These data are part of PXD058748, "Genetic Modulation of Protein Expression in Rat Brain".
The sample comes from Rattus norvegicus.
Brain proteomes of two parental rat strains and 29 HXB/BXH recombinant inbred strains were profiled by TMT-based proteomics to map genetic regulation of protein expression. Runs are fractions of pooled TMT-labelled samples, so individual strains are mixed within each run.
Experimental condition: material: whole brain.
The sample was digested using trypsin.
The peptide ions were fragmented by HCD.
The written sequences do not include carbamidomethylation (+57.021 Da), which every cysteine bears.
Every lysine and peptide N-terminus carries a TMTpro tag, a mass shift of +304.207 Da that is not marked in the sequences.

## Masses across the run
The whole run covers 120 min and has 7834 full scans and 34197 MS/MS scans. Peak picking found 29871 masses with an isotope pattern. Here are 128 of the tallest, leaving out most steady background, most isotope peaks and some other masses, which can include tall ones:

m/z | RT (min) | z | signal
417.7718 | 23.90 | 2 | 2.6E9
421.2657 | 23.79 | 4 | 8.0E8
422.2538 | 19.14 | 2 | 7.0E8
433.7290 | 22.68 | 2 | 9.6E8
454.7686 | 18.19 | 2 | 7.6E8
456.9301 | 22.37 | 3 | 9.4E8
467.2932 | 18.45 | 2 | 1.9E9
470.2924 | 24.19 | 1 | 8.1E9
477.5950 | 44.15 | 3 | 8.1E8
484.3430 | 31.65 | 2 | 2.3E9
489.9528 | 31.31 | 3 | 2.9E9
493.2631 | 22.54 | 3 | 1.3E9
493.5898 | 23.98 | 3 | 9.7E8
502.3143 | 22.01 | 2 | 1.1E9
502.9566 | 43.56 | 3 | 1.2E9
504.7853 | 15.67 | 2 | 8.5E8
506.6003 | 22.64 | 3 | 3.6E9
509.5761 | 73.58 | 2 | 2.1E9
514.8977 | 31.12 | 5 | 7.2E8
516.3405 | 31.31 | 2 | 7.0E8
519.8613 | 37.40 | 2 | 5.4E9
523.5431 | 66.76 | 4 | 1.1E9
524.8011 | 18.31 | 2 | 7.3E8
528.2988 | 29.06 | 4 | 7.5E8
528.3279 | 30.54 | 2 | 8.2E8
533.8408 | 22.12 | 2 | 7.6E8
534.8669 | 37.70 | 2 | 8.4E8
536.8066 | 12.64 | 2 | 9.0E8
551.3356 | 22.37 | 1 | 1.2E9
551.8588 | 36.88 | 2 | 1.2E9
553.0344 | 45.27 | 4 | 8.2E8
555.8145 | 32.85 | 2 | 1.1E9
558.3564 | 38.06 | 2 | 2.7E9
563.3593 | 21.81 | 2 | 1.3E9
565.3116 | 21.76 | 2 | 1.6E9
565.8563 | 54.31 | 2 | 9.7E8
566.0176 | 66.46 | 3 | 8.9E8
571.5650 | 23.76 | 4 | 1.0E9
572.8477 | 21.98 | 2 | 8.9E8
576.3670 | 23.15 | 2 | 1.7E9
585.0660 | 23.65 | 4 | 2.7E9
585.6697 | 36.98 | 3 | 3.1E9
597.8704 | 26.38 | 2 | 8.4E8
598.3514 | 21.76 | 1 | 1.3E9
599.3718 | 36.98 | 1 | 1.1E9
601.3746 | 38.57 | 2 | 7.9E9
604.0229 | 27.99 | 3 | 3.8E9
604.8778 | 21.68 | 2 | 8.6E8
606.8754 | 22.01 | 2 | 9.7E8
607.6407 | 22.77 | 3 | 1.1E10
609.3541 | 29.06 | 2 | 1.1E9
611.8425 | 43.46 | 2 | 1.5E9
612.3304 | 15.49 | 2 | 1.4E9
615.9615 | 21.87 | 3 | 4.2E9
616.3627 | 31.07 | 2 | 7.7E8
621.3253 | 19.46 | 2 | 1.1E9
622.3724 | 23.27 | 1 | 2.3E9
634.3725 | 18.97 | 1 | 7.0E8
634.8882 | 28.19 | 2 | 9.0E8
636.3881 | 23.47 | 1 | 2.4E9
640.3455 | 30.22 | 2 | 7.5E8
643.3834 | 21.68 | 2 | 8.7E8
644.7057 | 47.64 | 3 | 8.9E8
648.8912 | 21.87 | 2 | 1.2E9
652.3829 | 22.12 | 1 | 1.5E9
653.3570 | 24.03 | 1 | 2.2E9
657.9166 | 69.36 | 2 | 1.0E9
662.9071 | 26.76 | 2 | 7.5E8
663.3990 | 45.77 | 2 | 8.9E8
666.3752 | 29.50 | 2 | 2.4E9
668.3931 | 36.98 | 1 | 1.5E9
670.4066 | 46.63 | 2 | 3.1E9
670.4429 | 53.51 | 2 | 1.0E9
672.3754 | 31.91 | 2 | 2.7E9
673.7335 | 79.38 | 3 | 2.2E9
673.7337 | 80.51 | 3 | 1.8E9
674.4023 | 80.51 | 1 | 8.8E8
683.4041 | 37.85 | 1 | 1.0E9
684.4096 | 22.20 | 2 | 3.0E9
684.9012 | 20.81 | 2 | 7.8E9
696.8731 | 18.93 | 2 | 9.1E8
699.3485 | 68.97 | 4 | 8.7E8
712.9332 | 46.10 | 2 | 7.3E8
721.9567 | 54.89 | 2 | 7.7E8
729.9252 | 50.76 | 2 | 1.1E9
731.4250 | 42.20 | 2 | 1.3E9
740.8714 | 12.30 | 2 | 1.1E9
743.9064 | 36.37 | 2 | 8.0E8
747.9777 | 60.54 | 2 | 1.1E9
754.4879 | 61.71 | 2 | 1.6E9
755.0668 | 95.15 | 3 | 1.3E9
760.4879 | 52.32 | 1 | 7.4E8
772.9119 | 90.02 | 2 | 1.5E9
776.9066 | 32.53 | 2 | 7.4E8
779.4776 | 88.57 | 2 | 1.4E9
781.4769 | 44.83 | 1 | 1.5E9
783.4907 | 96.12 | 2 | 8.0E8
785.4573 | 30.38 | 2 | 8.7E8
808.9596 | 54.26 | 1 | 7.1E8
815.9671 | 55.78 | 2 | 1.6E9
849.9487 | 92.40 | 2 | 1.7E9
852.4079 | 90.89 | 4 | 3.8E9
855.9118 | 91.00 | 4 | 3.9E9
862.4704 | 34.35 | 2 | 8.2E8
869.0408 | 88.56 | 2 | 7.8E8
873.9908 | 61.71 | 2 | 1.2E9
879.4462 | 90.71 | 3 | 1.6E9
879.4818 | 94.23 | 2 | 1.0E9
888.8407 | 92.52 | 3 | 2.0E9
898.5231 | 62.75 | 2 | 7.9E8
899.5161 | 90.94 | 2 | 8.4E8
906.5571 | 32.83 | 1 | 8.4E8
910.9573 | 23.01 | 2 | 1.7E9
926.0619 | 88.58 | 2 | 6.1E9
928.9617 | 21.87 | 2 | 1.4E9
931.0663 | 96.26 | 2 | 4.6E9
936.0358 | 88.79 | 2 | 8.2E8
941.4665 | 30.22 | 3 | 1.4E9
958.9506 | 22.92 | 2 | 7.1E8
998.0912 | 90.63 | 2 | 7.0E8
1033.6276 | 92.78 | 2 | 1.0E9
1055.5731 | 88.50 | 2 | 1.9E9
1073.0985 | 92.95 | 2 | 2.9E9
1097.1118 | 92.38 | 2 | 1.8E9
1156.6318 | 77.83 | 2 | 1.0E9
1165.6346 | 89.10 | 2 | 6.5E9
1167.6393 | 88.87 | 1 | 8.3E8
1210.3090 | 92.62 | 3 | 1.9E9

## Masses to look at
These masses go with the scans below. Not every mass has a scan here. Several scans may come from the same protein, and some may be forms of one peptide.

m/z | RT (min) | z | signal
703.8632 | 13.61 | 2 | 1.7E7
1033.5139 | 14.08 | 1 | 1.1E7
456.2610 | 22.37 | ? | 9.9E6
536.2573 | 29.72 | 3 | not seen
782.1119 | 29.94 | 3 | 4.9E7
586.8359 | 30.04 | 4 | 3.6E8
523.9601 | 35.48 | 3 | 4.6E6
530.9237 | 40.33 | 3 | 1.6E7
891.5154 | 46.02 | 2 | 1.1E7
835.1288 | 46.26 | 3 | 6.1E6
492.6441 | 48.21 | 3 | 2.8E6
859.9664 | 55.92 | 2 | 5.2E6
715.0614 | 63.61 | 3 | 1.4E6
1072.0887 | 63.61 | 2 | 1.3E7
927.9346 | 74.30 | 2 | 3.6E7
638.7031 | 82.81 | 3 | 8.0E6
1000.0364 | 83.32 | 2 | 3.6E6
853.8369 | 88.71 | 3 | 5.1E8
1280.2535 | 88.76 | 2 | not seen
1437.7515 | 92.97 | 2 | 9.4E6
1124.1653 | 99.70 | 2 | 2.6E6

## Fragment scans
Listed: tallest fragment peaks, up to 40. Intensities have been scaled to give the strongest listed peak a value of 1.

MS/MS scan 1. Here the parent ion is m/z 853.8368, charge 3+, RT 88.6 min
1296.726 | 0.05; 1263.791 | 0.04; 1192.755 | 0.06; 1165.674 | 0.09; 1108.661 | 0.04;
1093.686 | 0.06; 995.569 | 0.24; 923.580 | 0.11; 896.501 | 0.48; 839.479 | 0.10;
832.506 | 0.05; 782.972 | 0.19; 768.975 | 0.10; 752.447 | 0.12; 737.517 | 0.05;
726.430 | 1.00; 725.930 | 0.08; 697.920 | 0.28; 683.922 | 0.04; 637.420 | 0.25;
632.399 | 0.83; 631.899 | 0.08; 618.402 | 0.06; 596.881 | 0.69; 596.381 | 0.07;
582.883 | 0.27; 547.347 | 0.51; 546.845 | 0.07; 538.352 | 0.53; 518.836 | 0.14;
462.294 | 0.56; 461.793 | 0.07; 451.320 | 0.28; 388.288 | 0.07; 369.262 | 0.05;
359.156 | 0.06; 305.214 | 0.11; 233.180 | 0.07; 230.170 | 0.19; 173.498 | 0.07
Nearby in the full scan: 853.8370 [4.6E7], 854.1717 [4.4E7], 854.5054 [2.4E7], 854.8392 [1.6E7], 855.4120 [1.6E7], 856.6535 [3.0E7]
Fragment ions: 305.214 intact tag | 359.156 int(VGSD) | 369.262 b1++ | 451.320 y1 | 462.294 b3++ | 518.836 b4++ | 538.352 y2 | 547.347 b5++ | 596.881 b6++ | 632.399 b7++ | 637.420 y3 | 697.920 b8++ | 726.430 b9++ | 737.517 b1 | 752.447 y4 | 782.972 b10++ | 832.506 b11++ | 839.479 y5 | 896.501 y6 | 923.580 b3 | 995.569 y7 | 1093.686 b5 | 1108.661 y8 | 1165.674 y9 | 1192.755 b6 | 1263.791 b7 | 1296.726 y10
Interpretation: KADIGVAMGIVGSDVSK
Assignment confidence: secure
Source protein: Sodium/potassium-transporting ATPase subunit alpha-1 (Atp1a1, P06685)

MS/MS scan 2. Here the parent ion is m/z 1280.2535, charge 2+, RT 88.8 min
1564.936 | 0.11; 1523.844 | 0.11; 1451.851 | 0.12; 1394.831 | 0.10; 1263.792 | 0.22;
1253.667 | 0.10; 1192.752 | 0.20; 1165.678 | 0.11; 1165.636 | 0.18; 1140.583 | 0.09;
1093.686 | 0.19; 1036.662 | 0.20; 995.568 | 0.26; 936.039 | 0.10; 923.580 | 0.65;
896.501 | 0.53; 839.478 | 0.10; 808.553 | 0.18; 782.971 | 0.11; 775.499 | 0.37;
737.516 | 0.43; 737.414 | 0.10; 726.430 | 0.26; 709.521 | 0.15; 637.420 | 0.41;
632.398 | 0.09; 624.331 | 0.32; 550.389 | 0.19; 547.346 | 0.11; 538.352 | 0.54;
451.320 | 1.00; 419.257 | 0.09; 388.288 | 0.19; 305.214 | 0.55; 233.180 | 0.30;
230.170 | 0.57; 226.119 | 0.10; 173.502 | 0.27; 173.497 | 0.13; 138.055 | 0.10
Same neutral mass as scan 1, in a different charge state and at about the same time. Recurring here: scan 1's b10++, y1, y2, y3, y5, y6, y7 and y9.
Fragment ions: 305.214 intact tag | 451.320 y1 | 538.352 y2 | 637.420 y3 | 709.521 a1 | 726.430 b9++ | 737.516 b1 | 782.971 b10++ | 808.553 b2 | 839.478 y5 | 896.501 y6 | 923.580 b3 | 995.568 y7 | 1036.662 b4 | 1093.686 b5 | 1165.678 y9 | 1192.752 b6 | 1263.792 b7 | 1394.831 b8 | 1451.851 b9 | 1523.844 y13 | 1564.936 b10
Interpretation: KADIGVAMGIVGSDVSK
Assignment confidence: secure
Source protein: Sodium/potassium-transporting ATPase subunit alpha-1 (Atp1a1, P06685)

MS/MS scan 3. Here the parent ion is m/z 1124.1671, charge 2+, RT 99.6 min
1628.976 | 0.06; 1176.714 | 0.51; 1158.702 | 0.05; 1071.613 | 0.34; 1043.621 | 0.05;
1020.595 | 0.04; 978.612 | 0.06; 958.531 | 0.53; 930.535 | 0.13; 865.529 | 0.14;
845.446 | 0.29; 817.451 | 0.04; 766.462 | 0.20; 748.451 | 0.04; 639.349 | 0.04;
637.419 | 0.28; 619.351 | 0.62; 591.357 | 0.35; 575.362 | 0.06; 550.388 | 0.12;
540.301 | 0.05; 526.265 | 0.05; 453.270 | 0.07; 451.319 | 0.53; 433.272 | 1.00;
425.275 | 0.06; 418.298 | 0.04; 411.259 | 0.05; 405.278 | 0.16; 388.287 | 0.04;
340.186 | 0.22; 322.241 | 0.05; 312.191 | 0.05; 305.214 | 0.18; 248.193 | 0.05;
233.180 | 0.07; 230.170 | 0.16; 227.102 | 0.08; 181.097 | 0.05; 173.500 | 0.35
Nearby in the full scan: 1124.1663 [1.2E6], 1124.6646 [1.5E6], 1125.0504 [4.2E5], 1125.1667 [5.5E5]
Fragment ions: 227.102 int(PE) | 305.214 intact tag | 312.191 int(IPT) | 340.186 int(PEL) | 405.278 a1 | 411.259 int(PTLV) | 425.275 int(LIPT) | 433.272 b1 | 451.319 y1 | 453.270 int(PELI) | 526.265 int(WPEL) | 540.301 int(PTLVE) | 550.388 y2 | 591.357 a2 | 619.351 b2 | 637.419 y3 | 748.451 y4-H2O | 766.462 y4 | 817.451 a4 | 845.446 b4 | 865.529 y5 | 930.535 a5 | 958.531 b5 | 978.612 y6 | 1043.621 a6 | 1071.613 b6 | 1158.702 y8-H2O | 1176.714 y8 | 1628.976 y12
Interpretation: QWPELIPTLVESVK
Assignment confidence: secure
Source protein: Importin N-terminal domain-containing protein (Ipo11, A0ABK0LEZ4)

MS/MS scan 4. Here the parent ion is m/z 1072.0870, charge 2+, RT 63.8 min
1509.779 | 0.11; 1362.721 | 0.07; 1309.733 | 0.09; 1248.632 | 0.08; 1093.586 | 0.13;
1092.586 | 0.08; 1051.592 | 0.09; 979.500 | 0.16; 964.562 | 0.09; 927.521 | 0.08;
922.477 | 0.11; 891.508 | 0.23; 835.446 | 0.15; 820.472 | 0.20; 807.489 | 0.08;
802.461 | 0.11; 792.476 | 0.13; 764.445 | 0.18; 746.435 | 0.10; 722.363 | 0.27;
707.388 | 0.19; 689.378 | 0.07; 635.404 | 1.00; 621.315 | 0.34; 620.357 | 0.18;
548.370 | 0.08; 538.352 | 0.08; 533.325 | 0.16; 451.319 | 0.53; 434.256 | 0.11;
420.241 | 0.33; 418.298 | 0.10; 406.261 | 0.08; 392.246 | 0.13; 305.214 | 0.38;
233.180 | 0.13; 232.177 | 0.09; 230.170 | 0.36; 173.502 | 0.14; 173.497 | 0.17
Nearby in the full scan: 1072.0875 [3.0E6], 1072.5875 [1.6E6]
Fragment ions: 305.214 intact tag | 392.246 b1 | 451.319 y1 | 538.352 y2 | 621.315 b3 | 635.404 y3 | 722.363 b4 | 746.435 y4-H2O | 764.445 y4 | 835.446 b5 | 922.477 b6 | 964.562 y6 | 979.500 b7 | 1051.592 y7 | 1092.586 b8 | 1248.632 b10-H2O
Interpretation: SNDTLSGISSIEPSK
Assignment confidence: secure
Source protein: Mitoguardin 2 (Miga2, A6JTY1)

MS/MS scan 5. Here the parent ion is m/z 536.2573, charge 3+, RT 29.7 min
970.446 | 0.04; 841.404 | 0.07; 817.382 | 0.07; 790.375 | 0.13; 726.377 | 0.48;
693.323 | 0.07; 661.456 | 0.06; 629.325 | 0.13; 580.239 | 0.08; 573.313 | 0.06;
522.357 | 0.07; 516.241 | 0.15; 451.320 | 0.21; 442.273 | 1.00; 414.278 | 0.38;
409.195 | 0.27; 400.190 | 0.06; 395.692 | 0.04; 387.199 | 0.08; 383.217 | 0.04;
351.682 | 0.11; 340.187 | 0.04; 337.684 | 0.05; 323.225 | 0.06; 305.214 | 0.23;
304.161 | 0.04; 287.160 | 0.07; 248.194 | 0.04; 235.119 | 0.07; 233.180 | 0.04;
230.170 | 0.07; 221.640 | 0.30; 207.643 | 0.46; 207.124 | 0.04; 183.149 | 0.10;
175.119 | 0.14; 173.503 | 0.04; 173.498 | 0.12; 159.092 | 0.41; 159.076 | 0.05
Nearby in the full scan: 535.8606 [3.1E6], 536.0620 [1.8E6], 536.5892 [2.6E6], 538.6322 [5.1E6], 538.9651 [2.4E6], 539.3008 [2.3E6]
Fragment ions: 175.119 y1 | 221.640 b1++ | 287.160 b2++ | 304.161 y2 | 305.214 intact tag | 340.187 int(PLE) | 351.682 b3++ | 387.199 y3-CH4SO | 395.692 y6++ | 400.190 b4-H2O++ | 409.195 b4++ | 414.278 a1 | 442.273 b1 | 516.241 y4-CH4SO | 573.313 b2 | 580.239 y4 | 629.325 y5-CH4SO | 693.323 y5 | 726.377 y6-CH4SO | 790.375 y6 | 817.382 b4 | 841.404 y7-CH4SO | 970.446 y8-CH4SO
Interpretation: HMEDPLEM(ox)ER
Assignment confidence: secure
Source protein: Cytoglobin (Cygb, Q921A4)

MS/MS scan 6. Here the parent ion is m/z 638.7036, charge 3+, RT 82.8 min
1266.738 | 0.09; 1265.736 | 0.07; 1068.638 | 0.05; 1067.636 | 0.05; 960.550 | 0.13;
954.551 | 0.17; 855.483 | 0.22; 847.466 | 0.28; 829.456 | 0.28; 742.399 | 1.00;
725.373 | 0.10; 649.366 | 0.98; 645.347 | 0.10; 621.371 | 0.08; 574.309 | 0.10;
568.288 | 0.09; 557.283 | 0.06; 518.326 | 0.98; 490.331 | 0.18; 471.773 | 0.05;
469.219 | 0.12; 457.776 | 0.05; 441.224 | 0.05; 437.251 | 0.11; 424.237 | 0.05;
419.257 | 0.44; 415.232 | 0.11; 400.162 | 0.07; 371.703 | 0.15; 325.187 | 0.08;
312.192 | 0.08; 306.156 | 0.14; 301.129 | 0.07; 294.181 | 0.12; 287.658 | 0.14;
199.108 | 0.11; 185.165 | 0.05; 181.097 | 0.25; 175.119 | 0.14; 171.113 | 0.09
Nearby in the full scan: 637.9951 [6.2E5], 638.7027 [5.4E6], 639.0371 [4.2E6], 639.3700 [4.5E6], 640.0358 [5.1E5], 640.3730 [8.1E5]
Fragment ions: 171.113 int(PT-CO) | 175.119 y1 | 181.097 int(PT-H2O) | 199.108 int(PT) | 287.658 y4++ | 294.181 int(PTL-H2O) | 301.129 int(HY) | 306.156 int(PAH) | 312.192 int(PTL) | 371.703 y6++ | 419.257 b1 | 437.251 y3 | 469.219 int(PAHY) | 490.331 a2 | 518.326 b2 | 557.283 y4-NH3 | 568.288 int(PAHYV) | 574.309 y4 | 621.371 a3 | 645.347 y5 | 649.366 b3 | 725.373 y6-NH3 | 742.399 y6 | 829.456 b5-H2O | 847.466 b5 | 855.483 y7 | 954.551 y8 | 960.550 b6 | 1067.636 y9 | 1068.638 y9 isotope | 1265.736 y11 | 1266.738 y11 isotope
Interpretation: NVMPTLVIPAHYVR
Assignment confidence: secure
Source protein: Family with sequence similarity 171, member A2 (Fam171a2, D3ZT47)

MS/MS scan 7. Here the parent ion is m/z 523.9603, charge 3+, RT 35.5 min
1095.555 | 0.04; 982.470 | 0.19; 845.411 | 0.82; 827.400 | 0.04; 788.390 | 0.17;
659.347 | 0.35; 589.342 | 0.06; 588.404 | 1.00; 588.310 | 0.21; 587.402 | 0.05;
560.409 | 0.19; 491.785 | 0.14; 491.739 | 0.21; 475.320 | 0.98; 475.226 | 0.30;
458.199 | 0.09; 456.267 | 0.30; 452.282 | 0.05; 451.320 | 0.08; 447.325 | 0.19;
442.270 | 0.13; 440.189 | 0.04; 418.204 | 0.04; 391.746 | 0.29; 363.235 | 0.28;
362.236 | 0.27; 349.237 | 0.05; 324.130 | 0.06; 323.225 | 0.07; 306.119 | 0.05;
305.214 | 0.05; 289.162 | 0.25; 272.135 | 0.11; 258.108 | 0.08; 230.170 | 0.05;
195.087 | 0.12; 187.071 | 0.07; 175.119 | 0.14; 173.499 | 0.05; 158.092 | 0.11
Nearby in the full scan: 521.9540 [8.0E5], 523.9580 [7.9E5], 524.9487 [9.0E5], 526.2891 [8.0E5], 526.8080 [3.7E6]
Fragment ions: 158.092 y1-NH3 | 175.119 y1 | 187.071 int(GE) | 195.087 int(HG) | 258.108 int(GEA) | 272.135 y3-NH3 | 289.162 y3 | 305.214 intact tag | 306.119 int(HGE-H2O) | 324.130 int(HGE) | 362.236 b1 | 363.235 b4++ | 391.746 b5++ | 418.204 y4 | 447.325 a2 | 456.267 b6++ | 458.199 y5-NH3 | 475.226 y5 | 475.320 b2 | 491.739 y10++ | 491.785 b7++ | 560.409 a3 | 588.310 y6 | 588.404 b3 | 659.347 y7 | 788.390 y8 | 827.400 y9-H2O | 845.411 y9 | 982.470 y10 | 1095.555 y11
Interpretation: GLLHGEALGEGGR
Assignment confidence: secure
Source protein: Caskin-2 (Caskin2, A6HKQ8)

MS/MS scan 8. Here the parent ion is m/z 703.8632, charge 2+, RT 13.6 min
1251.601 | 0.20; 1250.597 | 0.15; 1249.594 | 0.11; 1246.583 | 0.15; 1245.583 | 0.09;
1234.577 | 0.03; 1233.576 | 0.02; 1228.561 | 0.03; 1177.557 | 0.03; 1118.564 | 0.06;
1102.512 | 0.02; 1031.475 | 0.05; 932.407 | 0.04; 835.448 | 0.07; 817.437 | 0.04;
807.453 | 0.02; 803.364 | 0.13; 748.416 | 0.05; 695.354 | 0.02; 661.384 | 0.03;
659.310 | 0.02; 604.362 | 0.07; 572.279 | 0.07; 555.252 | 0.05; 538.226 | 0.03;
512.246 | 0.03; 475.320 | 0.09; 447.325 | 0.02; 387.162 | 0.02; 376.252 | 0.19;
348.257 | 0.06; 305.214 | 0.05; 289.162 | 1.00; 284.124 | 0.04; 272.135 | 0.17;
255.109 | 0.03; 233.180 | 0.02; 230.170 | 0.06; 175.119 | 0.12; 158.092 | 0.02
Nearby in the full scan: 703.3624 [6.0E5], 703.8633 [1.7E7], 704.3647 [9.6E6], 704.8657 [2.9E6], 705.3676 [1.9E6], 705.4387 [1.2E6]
Fragment ions: 158.092 y1-NH3 | 175.119 y1 | 272.135 y2-NH3 | 284.124 int(PAD) | 289.162 y2 | 305.214 intact tag | 348.257 a1 | 376.252 b1 | 387.162 y3-NH3 | 447.325 a2 | 475.320 b2 | 555.252 y5-NH3 | 572.279 y5 | 604.362 b3 | 659.310 y6 | 661.384 b4 | 695.354 parent-NH3++ | 748.416 b5 | 803.364 y8 | 807.453 a6 | 817.437 b6-H2O | 835.448 b6 | 932.407 y9 | 1031.475 y10 | 1118.564 b9
Interpretation: AVEGSSPADNR
Assignment confidence: secure
Source protein: Phosphatidylinositol-3,5-bisphosphate 3-phosphatase MTMR6 (Mtmr6, A0A0G2JXT6)

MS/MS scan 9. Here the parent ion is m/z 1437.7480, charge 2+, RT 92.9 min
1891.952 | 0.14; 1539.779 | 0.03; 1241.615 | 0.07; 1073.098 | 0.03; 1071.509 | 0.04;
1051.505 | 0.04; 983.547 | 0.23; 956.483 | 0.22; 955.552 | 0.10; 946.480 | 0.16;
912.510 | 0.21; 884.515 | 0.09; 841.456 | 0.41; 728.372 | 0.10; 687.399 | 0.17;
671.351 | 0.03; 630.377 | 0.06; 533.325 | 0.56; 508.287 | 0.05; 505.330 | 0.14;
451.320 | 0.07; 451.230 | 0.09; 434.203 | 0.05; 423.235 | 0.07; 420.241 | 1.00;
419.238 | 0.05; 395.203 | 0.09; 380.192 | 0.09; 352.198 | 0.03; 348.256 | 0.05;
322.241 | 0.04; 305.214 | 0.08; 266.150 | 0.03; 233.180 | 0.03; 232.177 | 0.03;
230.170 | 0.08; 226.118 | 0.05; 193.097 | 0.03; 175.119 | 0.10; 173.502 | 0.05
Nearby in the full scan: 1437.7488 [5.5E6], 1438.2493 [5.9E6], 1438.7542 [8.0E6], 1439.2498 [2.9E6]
Fragment ions: 175.119 y1 | 226.118 int(PQ) | 266.150 int(APP) | 305.214 intact tag | 380.192 int(PGPQ) | 395.203 y3 | 420.241 b1 | 451.230 int(PGPQA) | 505.330 a2 | 508.287 y4 | 533.325 b2 | 630.377 b3 | 671.351 y5 | 687.399 b4 | 728.372 y6 | 841.456 y7 | 884.515 a6 | 912.510 b6 | 946.480 y18++ | 955.552 a7 | 956.483 y8 | 983.547 b7 | 1071.509 y9 | 1241.615 y11 | 1539.779 y14 | 1891.952 y18
Interpretation: DLPGPQAPPASGLQGLDDIGYIGYR
Assignment confidence: secure
Source protein: Rho GTPase activating protein 23 (Arhgap23, F1M2D4)

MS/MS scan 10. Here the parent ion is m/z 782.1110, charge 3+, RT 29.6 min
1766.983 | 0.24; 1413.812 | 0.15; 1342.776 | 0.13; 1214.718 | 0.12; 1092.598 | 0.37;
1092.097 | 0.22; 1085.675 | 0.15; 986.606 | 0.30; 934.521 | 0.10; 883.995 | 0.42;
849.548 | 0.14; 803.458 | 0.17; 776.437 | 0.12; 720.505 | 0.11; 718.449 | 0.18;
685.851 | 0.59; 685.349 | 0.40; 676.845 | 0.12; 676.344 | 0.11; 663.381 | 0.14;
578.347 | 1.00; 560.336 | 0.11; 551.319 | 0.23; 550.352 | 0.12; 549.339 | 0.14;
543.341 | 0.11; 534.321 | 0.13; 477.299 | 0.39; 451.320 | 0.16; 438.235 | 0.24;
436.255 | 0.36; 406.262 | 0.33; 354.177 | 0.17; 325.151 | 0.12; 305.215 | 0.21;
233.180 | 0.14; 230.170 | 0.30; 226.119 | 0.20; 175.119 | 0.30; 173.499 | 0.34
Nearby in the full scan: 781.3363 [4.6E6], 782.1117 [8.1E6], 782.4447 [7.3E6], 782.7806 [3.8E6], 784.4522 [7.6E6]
Fragment ions: 175.119 y1 | 226.119 int(PQ) | 305.215 intact tag | 354.177 int(PQQ) | 406.262 b1 | 477.299 b2 | 543.341 y6++ | 550.352 a3 | 560.336 b3-H2O | 578.347 b3 | 663.381 y8-NH3++ | 720.505 y3 | 776.437 parent-NH3+++ | 803.458 b5 | 849.548 y4 | 883.995 y12++ | 934.521 y13++ | 986.606 y5 | 1085.675 y6 | 1214.718 y7 | 1342.776 y8 | 1413.812 y9 | 1766.983 y12
Interpretation: TATPQQAQEVHEKLR
Assignment confidence: secure
Source protein: Triosephosphate isomerase (Tpi1, P48500)

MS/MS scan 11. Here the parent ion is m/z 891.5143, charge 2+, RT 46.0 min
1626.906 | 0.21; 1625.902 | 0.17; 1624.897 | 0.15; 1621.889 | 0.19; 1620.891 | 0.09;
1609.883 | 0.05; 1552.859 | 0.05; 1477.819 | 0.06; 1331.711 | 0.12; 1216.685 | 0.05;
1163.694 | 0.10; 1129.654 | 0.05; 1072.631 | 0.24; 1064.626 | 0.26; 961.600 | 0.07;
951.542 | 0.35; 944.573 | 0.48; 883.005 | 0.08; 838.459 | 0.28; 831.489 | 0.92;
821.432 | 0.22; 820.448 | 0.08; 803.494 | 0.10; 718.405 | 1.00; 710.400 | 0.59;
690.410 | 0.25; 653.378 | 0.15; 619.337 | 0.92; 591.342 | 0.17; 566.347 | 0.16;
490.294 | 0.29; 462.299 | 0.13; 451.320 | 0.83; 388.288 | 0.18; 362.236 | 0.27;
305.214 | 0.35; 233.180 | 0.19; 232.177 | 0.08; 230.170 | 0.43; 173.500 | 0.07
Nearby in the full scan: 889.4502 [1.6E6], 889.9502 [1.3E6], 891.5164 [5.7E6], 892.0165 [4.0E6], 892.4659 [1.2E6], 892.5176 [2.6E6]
Fragment ions: 305.214 intact tag | 362.236 b1 | 451.320 y1 | 462.299 a2 | 490.294 b2 | 566.347 y2 | 591.342 a3 | 619.337 b3 | 653.378 y3 | 690.410 a4 | 710.400 y4 | 718.405 b4 | 803.494 a5 | 820.448 y5-H2O | 821.432 y5-NH3 | 831.489 b5 | 838.459 y5 | 883.005 parent-NH3++ | 944.573 b6 | 951.542 y6 | 1064.626 y7 | 1072.631 b7 | 1129.654 b8 | 1163.694 y8 | 1216.685 b9 | 1331.711 b10
Interpretation: GQEVLLQGSDK
Assignment confidence: secure
Source protein: MAM domain-containing glycosylphosphatidylinositol anchor protein 2 (Mdga2, P60756)

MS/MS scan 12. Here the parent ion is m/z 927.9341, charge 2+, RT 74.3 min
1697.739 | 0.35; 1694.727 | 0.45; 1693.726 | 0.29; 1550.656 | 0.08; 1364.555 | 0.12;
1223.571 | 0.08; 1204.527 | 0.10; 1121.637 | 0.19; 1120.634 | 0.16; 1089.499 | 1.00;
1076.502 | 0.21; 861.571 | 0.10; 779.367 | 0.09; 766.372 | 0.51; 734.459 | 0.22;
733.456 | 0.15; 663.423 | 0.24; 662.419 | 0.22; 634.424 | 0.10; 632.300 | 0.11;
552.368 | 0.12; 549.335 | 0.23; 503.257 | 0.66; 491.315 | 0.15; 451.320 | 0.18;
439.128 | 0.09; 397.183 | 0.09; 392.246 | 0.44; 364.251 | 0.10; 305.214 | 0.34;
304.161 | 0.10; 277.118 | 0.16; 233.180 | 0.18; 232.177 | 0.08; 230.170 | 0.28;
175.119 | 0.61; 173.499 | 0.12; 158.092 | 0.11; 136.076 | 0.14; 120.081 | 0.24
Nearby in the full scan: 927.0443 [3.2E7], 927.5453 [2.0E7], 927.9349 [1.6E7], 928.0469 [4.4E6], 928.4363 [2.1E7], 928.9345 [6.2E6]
Fragment ions: 120.081 imm. F | 136.076 imm. Y | 158.092 y1-NH3 | 175.119 y1 | 277.118 int(FE) | 304.161 y2 | 305.214 intact tag | 364.251 a1 | 392.246 b1 | 439.128 int(CDY) | 491.315 b2 | 503.257 y4 | 632.300 y5 | 766.372 b4 | 779.367 y6 | 1076.502 b6 | 1089.499 y8 | 1204.527 y9 | 1223.571 b7 | 1364.555 y10
Interpretation: SVCDYFFEAQER
Assignment confidence: secure
Source protein: AP-3 complex subunit mu-2 (Ap3m2, P53678)

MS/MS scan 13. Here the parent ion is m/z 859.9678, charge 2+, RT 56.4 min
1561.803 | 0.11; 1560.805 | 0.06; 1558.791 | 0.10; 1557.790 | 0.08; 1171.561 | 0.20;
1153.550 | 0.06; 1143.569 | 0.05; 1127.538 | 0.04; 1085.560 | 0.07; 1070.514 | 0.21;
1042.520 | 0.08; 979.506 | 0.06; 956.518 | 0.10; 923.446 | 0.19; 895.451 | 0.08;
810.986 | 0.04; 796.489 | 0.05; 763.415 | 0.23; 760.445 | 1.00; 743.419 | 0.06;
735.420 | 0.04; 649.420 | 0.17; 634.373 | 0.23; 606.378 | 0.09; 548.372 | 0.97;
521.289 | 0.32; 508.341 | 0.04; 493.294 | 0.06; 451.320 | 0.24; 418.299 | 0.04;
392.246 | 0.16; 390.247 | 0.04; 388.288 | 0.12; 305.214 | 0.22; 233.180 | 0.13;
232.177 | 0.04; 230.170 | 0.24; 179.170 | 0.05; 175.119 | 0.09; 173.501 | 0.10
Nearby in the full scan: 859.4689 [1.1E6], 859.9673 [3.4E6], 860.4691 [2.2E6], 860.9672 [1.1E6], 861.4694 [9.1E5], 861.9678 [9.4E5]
Fragment ions: 305.214 intact tag | 392.246 b1 | 451.320 y1 | 493.294 a2 | 521.289 b2 | 548.372 y2 | 606.378 a3 | 634.373 b3 | 649.420 y3 | 735.420 a4 | 763.415 b4 | 796.489 y4 | 895.451 a5 | 923.446 b5 | 956.518 y5 | 1042.520 a6 | 1070.514 b6 | 1085.560 y6 | 1143.569 a7 | 1153.550 b7-H2O | 1171.561 b7
Interpretation: SEIECFTPK
Assignment confidence: secure
Source protein: Metabotropic glutamate receptor 5 (Grm5, P31424)

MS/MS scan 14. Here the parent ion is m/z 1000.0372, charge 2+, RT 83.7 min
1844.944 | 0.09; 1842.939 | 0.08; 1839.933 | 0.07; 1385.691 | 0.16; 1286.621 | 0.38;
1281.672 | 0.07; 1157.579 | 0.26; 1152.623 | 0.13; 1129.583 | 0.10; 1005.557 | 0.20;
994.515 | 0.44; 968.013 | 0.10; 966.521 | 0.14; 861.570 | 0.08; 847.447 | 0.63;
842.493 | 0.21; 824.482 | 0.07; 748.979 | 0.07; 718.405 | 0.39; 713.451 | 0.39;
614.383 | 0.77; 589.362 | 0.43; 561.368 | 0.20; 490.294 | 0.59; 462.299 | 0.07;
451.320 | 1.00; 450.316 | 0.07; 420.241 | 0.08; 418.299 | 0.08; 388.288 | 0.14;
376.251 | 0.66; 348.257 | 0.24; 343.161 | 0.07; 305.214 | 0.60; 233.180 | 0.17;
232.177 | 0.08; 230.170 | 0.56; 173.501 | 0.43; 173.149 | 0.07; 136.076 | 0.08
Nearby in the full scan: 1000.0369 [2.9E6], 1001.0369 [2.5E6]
Fragment ions: 136.076 imm. Y | 305.214 intact tag | 343.161 int(NVE) | 348.257 a1 | 376.251 b1 | 451.320 y1 | 462.299 a2 | 490.294 b2 | 561.368 a3 | 589.362 b3 | 614.383 y2 | 713.451 y3 | 718.405 b4 | 824.482 y4-H2O | 842.493 y4 | 847.447 b5 | 966.521 a6 | 994.515 b6 | 1005.557 y5 | 1129.583 a7 | 1152.623 y6 | 1157.579 b7 | 1281.672 y7 | 1286.621 b8 | 1385.691 b9
Interpretation: ANVEEFYEVYK
Assignment confidence: secure
Source protein: Nucleoside diphosphate kinase homolog 7 (Nme7, Q9QXL7)

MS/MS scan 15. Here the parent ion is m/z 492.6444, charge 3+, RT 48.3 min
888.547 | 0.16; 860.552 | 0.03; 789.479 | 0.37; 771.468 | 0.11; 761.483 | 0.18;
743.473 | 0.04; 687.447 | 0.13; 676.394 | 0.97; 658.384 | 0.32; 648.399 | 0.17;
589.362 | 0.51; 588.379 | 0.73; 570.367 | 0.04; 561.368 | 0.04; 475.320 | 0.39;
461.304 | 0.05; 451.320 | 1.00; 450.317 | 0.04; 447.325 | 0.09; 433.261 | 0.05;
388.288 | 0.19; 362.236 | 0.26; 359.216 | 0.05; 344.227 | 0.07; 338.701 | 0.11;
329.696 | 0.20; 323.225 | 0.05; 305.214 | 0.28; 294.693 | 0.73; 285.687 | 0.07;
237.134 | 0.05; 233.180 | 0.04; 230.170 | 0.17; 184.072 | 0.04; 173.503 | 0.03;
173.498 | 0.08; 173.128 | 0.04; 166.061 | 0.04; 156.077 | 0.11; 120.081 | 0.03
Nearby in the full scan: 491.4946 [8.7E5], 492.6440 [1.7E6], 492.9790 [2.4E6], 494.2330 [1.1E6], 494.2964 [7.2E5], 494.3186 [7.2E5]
Fragment ions: 237.134 int(VH) | 294.693 y2++ | 305.214 intact tag | 344.227 y3++ | 362.236 b1 | 447.325 a2 | 451.320 y1 | 475.320 b2 | 561.368 a3 | 570.367 y2-H2O | 588.379 y2 | 589.362 b3 | 648.399 a4 | 658.384 b4-H2O | 676.394 b4 | 687.447 y3 | 761.483 a5 | 771.468 b5-H2O | 789.479 b5 | 860.552 a6 | 888.547 b6
Interpretation: GLNSLVHK
Assignment confidence: secure
Source protein: Sterile alpha motif domain containing 9 like (Samd9l, A0A8I6AKY8)

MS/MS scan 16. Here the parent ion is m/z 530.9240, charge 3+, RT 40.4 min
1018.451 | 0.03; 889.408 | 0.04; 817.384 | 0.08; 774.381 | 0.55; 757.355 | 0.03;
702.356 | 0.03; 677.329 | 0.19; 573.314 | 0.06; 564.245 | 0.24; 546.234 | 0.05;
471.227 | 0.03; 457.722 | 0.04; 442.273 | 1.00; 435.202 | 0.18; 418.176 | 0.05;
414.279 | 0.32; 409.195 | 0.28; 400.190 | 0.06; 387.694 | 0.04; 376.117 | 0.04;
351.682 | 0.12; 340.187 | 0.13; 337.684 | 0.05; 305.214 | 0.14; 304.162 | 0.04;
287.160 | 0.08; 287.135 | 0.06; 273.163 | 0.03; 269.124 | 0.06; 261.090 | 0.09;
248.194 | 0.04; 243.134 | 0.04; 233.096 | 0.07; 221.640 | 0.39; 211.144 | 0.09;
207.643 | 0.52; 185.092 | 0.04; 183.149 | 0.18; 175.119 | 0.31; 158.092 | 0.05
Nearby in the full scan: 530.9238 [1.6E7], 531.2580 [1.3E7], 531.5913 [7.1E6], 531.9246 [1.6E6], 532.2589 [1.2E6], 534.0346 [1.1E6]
Relative to scan 5, this peptide measures about 16.00 Da lighter. The peaks in common include scan 5's b1++, b2, b2++, b3++, b4, b4++, y1 and y2. Shifted by that mass, divided by the ion's charge: that scan's y4 to 564.245, y5 to 677.329, y6 to 774.381, y6++ to 387.694.
Fragment ions: 158.092 y1-NH3 | 175.119 y1 | 183.149 int(PL-CO) | 211.144 int(PL) | 221.640 b1++ | 233.096 int(ME-CO) | 243.134 int(LE) | 261.090 int(ME) | 287.135 y2-NH3 | 287.160 b2++ | 304.162 y2 | 305.214 intact tag | 340.187 int(PLE) | 351.682 b3++ | 376.117 int(MED) | 387.694 y6++ | 400.190 b4-H2O++ | 409.195 b4++ | 414.279 a1 | 418.176 y3-NH3 | 435.202 y3 | 442.273 b1 | 457.722 b5++ | 471.227 int(PLEM) | 546.234 y4-H2O | 564.245 y4 | 573.314 b2 | 677.329 y5 | 702.356 b3 | 757.355 y6-NH3 | 774.381 y6 | 817.384 b4 | 889.408 y7 | 1018.451 y8
Interpretation: HMEDPLEMER
Assignment confidence: secure
Source protein: Cytoglobin (Cygb, Q921A4)

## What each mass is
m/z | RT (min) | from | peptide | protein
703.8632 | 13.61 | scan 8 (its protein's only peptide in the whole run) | AVEGSSPADNR | Mtmr6 (rests on one peptide)
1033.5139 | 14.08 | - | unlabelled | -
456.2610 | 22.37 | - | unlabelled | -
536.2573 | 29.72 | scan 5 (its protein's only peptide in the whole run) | HMEDPLEM(ox)ER | Cygb (rests on one peptide)
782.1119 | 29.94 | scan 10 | TATPQQAQEVHEKLR | Tpi1
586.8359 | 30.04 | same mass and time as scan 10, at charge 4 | TATPQQAQEVHEKLR | Tpi1
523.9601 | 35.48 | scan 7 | GLLHGEALGEGGR | Caskin2
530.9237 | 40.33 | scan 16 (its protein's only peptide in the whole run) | HMEDPLEMER | Cygb (rests on one peptide)
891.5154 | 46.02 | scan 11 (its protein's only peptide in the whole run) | GQEVLLQGSDK | Mdga2 (rests on one peptide)
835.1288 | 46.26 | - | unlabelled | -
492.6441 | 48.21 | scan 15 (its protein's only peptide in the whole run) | GLNSLVHK | Samd9l (rests on one peptide)
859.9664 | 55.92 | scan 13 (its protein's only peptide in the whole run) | SEIECFTPK | Grm5 (rests on one peptide)
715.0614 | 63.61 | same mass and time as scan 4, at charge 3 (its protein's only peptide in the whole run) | SNDTLSGISSIEPSK | Miga2 (rests on one peptide)
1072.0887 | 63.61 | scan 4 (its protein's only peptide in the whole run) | SNDTLSGISSIEPSK | Miga2 (rests on one peptide)
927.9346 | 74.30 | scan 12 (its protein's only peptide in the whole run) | SVCDYFFEAQER | Ap3m2 (rests on one peptide)
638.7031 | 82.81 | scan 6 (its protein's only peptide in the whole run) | NVMPTLVIPAHYVR | Fam171a2 (rests on one peptide)
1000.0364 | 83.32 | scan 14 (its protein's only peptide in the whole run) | ANVEEFYEVYK | Nme7 (rests on one peptide)
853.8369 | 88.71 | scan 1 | KADIGVAMGIVGSDVSK | Atp1a1
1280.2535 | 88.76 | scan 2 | KADIGVAMGIVGSDVSK | Atp1a1
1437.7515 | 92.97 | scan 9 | DLPGPQAPPASGLQGLDDIGYIGYR | Arhgap23
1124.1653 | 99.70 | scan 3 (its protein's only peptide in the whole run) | QWPELIPTLVESVK | Ipo11 (rests on one peptide)